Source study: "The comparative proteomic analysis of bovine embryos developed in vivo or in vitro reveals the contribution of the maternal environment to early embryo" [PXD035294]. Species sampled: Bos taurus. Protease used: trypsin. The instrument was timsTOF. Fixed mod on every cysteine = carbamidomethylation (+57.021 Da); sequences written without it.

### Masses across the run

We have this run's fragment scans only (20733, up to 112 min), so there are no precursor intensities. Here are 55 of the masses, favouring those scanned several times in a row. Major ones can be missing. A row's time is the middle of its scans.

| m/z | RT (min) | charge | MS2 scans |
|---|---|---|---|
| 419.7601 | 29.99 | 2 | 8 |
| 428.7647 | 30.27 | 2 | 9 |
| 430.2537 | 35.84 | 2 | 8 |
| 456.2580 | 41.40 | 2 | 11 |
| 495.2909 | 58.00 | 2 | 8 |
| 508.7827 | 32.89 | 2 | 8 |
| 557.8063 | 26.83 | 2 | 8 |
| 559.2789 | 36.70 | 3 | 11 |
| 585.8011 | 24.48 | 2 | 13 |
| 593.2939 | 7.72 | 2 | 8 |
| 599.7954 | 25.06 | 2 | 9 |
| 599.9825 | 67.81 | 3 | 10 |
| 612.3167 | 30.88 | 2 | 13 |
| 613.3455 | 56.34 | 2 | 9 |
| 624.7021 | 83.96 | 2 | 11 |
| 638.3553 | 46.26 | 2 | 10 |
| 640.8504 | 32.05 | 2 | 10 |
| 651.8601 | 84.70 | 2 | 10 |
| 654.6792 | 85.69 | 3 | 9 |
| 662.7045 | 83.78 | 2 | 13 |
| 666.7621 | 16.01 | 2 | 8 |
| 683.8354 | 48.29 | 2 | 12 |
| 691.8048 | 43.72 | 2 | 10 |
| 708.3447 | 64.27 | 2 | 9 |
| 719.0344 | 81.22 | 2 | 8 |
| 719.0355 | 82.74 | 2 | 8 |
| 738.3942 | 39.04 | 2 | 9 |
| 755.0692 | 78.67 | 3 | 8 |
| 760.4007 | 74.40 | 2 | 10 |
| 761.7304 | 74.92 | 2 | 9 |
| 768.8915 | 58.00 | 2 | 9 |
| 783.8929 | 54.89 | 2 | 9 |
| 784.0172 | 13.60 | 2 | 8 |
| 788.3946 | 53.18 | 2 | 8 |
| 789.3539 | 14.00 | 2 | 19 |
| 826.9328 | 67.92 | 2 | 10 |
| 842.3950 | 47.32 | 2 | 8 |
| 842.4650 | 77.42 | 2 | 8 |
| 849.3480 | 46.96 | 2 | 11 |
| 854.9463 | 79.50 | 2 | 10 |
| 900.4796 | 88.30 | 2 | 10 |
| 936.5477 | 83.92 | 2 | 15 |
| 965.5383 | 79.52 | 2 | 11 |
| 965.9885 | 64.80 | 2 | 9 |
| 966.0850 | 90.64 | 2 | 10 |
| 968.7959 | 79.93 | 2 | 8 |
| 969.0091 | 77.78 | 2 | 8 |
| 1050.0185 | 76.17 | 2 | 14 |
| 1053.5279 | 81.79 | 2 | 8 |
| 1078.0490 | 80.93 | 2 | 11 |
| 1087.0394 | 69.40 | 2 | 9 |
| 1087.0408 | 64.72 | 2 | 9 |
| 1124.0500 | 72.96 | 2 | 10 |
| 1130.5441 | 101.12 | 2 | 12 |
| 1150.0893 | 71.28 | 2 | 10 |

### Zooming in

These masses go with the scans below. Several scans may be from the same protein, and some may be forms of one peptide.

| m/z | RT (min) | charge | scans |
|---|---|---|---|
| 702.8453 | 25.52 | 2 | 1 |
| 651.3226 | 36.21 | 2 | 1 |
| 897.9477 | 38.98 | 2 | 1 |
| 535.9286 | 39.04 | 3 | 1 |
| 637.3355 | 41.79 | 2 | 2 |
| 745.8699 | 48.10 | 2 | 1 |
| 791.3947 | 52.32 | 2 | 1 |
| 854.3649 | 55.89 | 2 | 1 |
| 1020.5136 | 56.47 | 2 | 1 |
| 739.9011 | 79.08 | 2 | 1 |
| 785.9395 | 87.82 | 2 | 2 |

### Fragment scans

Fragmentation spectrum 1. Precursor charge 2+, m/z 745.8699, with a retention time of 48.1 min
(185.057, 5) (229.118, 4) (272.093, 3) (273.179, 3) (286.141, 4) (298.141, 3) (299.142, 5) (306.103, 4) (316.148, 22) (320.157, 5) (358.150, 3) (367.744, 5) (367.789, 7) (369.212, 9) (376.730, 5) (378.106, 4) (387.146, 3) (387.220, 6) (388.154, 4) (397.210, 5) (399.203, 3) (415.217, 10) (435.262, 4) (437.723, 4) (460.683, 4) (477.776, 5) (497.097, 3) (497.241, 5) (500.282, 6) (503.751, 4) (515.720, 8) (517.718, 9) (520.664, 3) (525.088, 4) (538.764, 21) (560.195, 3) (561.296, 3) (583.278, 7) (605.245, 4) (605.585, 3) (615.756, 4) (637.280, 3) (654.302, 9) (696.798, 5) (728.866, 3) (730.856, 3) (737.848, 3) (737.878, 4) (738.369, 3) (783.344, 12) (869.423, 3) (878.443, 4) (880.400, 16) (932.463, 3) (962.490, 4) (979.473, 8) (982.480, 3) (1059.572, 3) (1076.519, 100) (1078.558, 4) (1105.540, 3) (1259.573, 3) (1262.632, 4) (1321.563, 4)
Suggested sequence: LDSVPVEEQAEFK, confident, 99%
Protein: Kinetochore protein NUF2 (NUF2, A0AAA9TL37)
Ions assigned: {"1076.52": "y(9)", "316.15": "b(3)", "538.76": "y(9) 2+", "880.40": "y(7)", "415.22": "b(4)", "654.30": "PVEEQA internal", "979.47": "y(8)", "387.22": "a(4)", "397.21": "b(4)-H2O", "229.12": "b(2)", "1262.63": "y(11)", "869.42": "b(8)", "298.14": "b(3)-H2O"}

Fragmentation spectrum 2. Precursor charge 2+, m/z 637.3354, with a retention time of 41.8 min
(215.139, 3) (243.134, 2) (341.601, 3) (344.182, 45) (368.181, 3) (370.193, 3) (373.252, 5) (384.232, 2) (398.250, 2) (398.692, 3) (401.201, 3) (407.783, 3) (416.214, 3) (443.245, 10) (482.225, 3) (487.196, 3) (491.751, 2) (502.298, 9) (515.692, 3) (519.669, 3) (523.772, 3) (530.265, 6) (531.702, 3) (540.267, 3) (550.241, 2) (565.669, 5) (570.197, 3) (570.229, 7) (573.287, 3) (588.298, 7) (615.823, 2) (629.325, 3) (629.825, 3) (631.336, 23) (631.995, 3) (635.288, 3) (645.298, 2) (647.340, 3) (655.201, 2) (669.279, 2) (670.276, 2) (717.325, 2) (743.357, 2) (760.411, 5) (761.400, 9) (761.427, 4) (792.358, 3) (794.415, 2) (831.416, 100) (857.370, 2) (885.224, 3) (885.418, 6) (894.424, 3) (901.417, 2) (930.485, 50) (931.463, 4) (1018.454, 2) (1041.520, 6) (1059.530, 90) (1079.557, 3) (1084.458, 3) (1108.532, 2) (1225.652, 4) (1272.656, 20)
Suggested sequence: TIEVAEEEVVR, confident, 99%
Protein: Metadherin (MTDH, A0A3Q1MQI0)
Ions assigned: {"831.42": "y(7)", "1059.53": "y(9)", "930.49": "y(8)", "344.18": "b(3)", "631.34": "y(5)", "443.25": "b(4)", "502.30": "y(4)", "530.27": "y(9) 2+", "1041.52": "y(9)-H2O", "373.25": "y(3)", "215.14": "b(2)", "416.21": "y(7) 2+", "743.36": "y(6)-NH3", "243.13": "IE internal", "901.42": "b(8)"}

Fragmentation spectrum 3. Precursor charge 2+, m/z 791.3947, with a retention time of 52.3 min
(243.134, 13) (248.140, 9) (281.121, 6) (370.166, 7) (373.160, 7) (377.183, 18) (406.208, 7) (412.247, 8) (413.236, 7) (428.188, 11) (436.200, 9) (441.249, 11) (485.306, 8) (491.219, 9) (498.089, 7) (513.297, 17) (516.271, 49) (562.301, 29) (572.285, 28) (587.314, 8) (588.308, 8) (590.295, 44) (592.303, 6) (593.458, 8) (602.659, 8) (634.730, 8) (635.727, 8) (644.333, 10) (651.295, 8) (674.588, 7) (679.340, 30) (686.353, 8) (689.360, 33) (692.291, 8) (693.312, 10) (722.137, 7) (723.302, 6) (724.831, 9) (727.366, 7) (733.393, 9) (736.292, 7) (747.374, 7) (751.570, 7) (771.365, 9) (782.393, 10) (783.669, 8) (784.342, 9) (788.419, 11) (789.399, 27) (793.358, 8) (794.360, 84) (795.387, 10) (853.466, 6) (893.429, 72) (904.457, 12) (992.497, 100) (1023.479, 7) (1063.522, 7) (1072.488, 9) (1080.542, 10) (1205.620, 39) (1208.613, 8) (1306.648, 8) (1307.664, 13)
Suggested sequence: AGFTGGVVVDYPNSAK, confident, 99%
Protein: 18S rRNA (guanine-N(7))-methyltransferase (BUD23, Q58DP0)
Ions assigned: {"992.50": "y(9)", "794.36": "y(7)", "893.43": "y(8)", "516.27": "y(5)", "590.30": "b(7)", "1205.62": "y(12)", "689.36": "b(8)", "679.34": "y(6)", "572.29": "b(7)-H2O", "377.18": "b(4)", "788.42": "b(9)", "782.39": "prec-H2O 2+", "248.14": "a(3)", "491.22": "b(6)", "1306.65": "y(13)", "370.17": "PNSA internal", "747.37": "y(15)-NH3 2+", "727.37": "y(14) 2+", "413.24": "VVVD internal"}

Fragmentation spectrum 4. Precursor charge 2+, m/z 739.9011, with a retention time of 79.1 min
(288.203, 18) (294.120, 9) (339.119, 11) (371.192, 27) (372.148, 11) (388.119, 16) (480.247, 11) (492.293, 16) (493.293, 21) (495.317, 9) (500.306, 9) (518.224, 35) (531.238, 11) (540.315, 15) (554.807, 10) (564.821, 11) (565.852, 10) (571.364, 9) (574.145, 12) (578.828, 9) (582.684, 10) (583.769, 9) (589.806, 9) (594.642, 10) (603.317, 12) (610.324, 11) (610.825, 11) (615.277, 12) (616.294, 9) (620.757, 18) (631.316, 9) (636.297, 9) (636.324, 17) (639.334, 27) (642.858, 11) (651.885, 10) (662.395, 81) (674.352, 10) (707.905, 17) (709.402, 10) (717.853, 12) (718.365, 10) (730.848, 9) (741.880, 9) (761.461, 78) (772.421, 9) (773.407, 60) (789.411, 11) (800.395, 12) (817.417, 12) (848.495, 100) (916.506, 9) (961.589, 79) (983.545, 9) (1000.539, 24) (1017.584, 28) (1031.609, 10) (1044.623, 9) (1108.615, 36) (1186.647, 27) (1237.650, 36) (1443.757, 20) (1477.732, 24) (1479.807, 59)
Suggested sequence: LQEM(ox)LSVGLGFLR, confident, 99%
Protein: Metadherin (MTDH, A0A3Q1MQI0)
Ions assigned: {"848.50": "y(8)", "662.40": "y(6)", "961.59": "y(9)", "761.46": "y(7)", "1108.62": "y(10)", "1237.65": "y(11)", "518.22": "b(4)", "371.19": "b(3)", "288.20": "y(2)", "707.91": "prec-CH4SO 2+", "492.29": "y(4)", "817.42": "b(7)", "800.40": "b(7)-NH3", "603.32": "a(5)", "610.83": "y(11)-NH3 2+", "789.41": "a(7)", "610.32": "y(11)-H2O 2+", "554.81": "y(10) 2+", "674.35": "y(12)-H2O 2+", "631.32": "b(5)", "1044.62": "y(10)-CH4SO"}

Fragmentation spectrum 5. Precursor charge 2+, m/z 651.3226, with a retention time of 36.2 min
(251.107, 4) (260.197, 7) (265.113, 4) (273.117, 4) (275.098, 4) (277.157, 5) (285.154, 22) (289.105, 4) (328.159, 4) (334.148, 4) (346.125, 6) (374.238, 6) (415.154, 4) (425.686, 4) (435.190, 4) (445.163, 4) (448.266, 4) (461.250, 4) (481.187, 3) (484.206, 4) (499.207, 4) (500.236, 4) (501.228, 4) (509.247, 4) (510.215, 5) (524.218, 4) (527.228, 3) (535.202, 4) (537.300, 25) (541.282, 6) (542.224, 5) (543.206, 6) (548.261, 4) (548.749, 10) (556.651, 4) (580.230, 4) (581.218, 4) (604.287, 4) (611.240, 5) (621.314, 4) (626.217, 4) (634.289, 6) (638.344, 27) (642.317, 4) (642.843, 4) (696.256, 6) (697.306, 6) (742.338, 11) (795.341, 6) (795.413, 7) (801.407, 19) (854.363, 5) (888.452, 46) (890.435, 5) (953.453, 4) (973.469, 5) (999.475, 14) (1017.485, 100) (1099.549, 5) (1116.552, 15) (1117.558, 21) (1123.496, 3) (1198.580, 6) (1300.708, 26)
Suggested sequence: NAVESYTYNIK, confident, 99%
Protein: Heat shock-related 70 kDa protein 2 (HSPA2, P34933)
Ions assigned: {"1017.49": "y(8)", "638.34": "y(5)", "537.30": "y(4)", "285.15": "b(3)", "1117.56": "y(9) iso1", "801.41": "y(6)", "1116.55": "y(9)", "999.48": "y(8)-H2O", "260.20": "y(2)", "374.24": "y(3)", "542.22": "YTYN internal", "501.23": "b(5)", "642.32": "prec-H2O 2+", "484.21": "b(5)-NH3", "500.24": "y(8)-H2O 2+", "509.25": "y(8) 2+", "481.19": "ESYT internal"}

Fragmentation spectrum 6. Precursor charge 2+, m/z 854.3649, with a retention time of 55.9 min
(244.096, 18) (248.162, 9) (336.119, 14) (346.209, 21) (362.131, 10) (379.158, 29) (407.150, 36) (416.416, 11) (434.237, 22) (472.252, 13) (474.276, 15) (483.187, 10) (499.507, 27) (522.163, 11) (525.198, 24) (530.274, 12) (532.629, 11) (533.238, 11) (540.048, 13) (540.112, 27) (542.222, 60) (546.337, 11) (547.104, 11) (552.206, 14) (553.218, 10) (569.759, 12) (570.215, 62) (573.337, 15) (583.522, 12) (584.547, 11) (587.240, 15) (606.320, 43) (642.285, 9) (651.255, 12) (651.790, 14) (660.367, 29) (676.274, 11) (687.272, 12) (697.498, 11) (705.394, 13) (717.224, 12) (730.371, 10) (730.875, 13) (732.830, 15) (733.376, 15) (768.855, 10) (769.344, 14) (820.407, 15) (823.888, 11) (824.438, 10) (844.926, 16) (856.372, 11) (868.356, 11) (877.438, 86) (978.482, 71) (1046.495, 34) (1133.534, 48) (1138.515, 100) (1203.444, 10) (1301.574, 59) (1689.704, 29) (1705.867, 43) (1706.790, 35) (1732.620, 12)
Suggested sequence: GDAYYCTGDVTAWTK, confident, 99%
Protein: Poly [ADP-ribose] polymerase 1 (PARP1, P18493)
Ions assigned: {"1138.52": "y(10)", "877.44": "y(8)", "978.48": "y(9)", "570.22": "b(5)", "542.22": "a(5)", "1301.57": "y(11)", "606.32": "y(5)", "407.15": "b(4)", "379.16": "a(4)", "434.24": "y(3)", "244.10": "b(3)", "820.41": "y(7)", "732.83": "y(12) 2+", "552.21": "b(5)-H2O", "705.39": "y(6)", "569.76": "y(10) 2+", "1203.44": "b(11)", "248.16": "y(2)", "642.29": "y(11)-H2O 2+"}
Further peaks fit a co-eluting peptide: VFVGGLSPDTSEEQIK, charge 2, m/z 853.43; its peaks: b(3) 346.21, b(6) 573.34, b(7) 660.37, y(9) 1046.50

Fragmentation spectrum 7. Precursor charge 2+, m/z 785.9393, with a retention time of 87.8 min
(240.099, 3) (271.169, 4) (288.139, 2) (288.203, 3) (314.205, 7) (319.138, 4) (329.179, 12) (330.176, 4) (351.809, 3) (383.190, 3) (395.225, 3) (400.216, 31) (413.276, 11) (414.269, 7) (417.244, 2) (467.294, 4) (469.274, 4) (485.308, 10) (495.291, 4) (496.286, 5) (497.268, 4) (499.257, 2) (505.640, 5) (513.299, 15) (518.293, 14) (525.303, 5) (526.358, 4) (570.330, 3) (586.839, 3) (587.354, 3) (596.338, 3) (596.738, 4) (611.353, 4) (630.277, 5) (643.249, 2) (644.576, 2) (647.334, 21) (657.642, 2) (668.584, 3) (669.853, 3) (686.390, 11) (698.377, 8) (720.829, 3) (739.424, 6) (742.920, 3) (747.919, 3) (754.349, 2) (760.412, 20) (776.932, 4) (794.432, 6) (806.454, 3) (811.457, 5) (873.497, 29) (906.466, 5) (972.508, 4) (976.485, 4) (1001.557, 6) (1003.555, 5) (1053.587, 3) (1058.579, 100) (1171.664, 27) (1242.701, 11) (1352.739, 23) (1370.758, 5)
Suggested sequence: SLQALGQIIETELR, confident, 99%
Protein: Phenylalanine--tRNA ligase alpha subunit (FARSA, A7MBD4)
Ions assigned: {"1058.58": "y(9)", "400.22": "b(4)", "873.50": "y(7)", "1171.66": "y(10)", "1352.74": "y(12)-H2O", "647.33": "y(5)", "760.41": "y(6)", "513.30": "b(5)", "518.29": "y(4)", "329.18": "b(3)", "1242.70": "y(11)", "485.31": "a(5)", "698.38": "b(7)", "1001.56": "y(8)", "794.43": "b(8)-NH3", "811.46": "b(8)", "1370.76": "y(12)", "776.93": "prec-H2O 2+", "495.29": "b(5)-H2O", "383.19": "b(4)-NH3", "1053.59": "b(10)", "570.33": "b(6)", "288.20": "y(2)", "417.24": "y(3)"}

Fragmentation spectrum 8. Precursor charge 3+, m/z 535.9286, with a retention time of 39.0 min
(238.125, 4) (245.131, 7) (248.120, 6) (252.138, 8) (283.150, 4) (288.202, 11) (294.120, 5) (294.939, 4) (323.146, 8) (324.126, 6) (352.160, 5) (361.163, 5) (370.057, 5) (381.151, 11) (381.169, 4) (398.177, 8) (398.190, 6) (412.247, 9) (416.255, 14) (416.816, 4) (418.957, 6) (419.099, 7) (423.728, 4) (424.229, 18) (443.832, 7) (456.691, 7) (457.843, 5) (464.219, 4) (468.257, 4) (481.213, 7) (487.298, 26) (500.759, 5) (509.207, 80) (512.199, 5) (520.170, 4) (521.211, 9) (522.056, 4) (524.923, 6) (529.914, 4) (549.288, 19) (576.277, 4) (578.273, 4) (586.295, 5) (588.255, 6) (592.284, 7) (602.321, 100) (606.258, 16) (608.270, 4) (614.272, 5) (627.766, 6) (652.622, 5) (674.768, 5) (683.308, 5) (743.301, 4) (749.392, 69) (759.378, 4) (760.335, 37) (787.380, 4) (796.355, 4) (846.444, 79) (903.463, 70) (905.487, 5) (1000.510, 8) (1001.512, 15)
Suggested sequence: DAHGQPPGPFDAQIR, confident, 99%
Protein: Undifferentiated embryonic cell transcription factor 1 (UTF1, F1MEP4)
Ions assigned: {"602.32": "y(5)", "509.21": "b(5)", "846.44": "y(7)", "903.46": "y(8)", "749.39": "y(6)", "760.34": "b(8)", "487.30": "y(4)", "549.29": "y(10) 2+", "606.26": "b(6)", "416.26": "y(3)", "381.15": "b(4)", "288.20": "y(2)", "323.15": "HGQ internal", "1000.51": "y(9)", "481.21": "a(5)", "588.26": "b(6)-H2O", "324.13": "b(3)", "352.16": "b(7) 2+", "500.76": "y(9) 2+", "529.91": "prec-H2O 3+", "423.73": "y(7) 2+", "743.30": "b(8)-NH3"}

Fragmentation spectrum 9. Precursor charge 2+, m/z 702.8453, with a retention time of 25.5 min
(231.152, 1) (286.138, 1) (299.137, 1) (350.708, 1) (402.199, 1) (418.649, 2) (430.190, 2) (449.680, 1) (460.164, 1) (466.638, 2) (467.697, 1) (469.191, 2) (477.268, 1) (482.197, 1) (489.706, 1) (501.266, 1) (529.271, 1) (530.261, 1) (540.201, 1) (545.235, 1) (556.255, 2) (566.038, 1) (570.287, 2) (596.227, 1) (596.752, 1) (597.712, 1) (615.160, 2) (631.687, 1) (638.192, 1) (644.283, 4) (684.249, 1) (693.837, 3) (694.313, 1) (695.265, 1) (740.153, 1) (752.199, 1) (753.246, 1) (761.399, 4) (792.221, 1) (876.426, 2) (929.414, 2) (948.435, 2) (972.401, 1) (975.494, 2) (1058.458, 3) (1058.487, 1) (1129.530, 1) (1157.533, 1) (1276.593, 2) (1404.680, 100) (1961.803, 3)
Suggested sequence: KGDEVDGIDEVTK, probable, 90%
Protein: Poly [ADP-ribose] polymerase 1 (PARP1, P18493)
Ions assigned: {"1404.68": "prec", "644.28": "b(6)", "761.40": "y(7)", "1058.46": "b(10)", "693.84": "prec-H2O 2+", "975.49": "y(9)", "929.41": "b(9)", "876.43": "y(8)", "1276.59": "y(12)", "430.19": "b(4)", "1129.53": "a(11)", "402.20": "a(4)", "1157.53": "b(11)"}

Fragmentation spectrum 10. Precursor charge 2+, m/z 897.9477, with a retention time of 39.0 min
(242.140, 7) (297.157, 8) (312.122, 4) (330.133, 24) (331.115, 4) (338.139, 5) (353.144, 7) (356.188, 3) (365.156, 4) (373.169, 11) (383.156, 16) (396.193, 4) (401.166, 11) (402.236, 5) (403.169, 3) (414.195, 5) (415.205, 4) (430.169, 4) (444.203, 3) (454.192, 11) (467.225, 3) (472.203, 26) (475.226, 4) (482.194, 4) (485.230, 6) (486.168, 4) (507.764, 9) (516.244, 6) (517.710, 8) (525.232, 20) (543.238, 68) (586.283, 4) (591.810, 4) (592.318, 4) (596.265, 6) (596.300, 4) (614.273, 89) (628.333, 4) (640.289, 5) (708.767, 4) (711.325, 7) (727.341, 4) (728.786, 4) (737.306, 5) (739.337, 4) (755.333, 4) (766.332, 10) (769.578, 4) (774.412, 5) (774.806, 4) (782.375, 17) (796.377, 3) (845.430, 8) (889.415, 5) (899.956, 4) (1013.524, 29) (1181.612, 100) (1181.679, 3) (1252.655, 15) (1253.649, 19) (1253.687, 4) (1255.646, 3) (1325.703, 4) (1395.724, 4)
Suggested sequence: EEAAAAAPAPAADDQGVLK, confident, 99%
Protein: Metadherin (MTDH, A0A3Q1MQI0)
Ions assigned: {"1181.61": "y(12)", "614.27": "b(7)", "543.24": "b(6)", "1013.52": "y(10)", "472.20": "b(5)", "330.13": "b(3)", "525.23": "b(6)-H2O", "1253.65": "y(13) iso1", "782.38": "b(9)", "383.16": "b(4)-H2O", "1252.66": "y(13)", "373.17": "a(4)", "454.19": "b(5)-H2O", "401.17": "b(4)", "845.43": "y(8)", "711.33": "b(8)", "596.27": "b(7)-H2O", "774.41": "y(7)", "312.12": "b(3)-H2O", "586.28": "a(7)"}

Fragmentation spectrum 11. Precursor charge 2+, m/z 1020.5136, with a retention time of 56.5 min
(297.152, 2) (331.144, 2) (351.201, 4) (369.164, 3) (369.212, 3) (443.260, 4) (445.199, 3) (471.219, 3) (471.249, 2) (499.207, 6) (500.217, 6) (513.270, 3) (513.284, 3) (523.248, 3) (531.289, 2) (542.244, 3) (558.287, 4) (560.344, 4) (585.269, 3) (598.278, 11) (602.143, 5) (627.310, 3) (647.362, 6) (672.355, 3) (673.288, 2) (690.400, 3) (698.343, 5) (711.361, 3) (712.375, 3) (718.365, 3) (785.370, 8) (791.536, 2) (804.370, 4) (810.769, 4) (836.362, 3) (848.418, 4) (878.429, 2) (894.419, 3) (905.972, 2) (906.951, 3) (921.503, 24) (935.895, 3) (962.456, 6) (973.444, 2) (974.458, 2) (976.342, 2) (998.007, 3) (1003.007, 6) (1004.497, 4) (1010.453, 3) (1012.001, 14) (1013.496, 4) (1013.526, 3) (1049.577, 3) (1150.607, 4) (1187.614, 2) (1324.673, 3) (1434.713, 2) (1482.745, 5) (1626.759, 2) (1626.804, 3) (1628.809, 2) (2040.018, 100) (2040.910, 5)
Suggested sequence: INSVGSSASSTQPLLVHEDV, confident, 99%
Protein: Mast/stem cell growth factor receptor Kit (KIT, P43481)
Ions assigned: {"2040.02": "prec", "921.50": "y(8)", "1012.00": "prec-NH3 2+", "598.28": "y(5)", "785.37": "b(9)-H2O", "499.21": "y(4)", "698.34": "b(8)-H2O", "1482.75": "y(14)", "443.26": "a(5)", "1150.61": "y(10)", "558.29": "b(6)", "711.36": "y(6)", "906.95": "y(18) 2+", "1626.80": "y(16)", "1324.67": "y(12)", "627.31": "b(7)-H2O", "1049.58": "y(9)", "471.25": "b(5)", "297.15": "b(3)-H2O", "974.46": "b(11)-NH3", "973.44": "b(11)-H2O"}

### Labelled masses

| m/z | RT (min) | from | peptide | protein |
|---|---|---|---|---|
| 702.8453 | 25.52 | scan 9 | KGDEVDGIDEVTK | PARP1 |
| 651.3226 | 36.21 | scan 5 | NAVESYTYNIK | HSPA2 |
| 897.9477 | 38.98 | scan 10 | EEAAAAAPAPAADDQGVLK | MTDH |
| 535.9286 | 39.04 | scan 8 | DAHGQPPGPFDAQIR | UTF1 |
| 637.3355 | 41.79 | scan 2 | TIEVAEEEVVR | MTDH |
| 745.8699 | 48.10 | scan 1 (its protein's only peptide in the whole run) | LDSVPVEEQAEFK | NUF2 (rests on one peptide) |
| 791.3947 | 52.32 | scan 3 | AGFTGGVVVDYPNSAK | BUD23 |
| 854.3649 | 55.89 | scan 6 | GDAYYCTGDVTAWTK | PARP1 |
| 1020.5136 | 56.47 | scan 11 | INSVGSSASSTQPLLVHEDV | KIT |
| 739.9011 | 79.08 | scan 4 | LQEM(ox)LSVGLGFLR | MTDH |
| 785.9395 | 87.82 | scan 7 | SLQALGQIIETELR | FARSA |

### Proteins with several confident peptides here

- Scans 2, 4 and 10: 3 peptides of Metadherin (MTDH, A0A3Q1MQI0). These scans cover residues 21-33, 90-108 and 133-143 of its 613 residues.
- Scans 6 and 9: 2 peptides of Poly [ADP-ribose] polymerase 1 (PARP1, P18493). These scans cover residues 212-224 and 309-323 of its 1016 residues.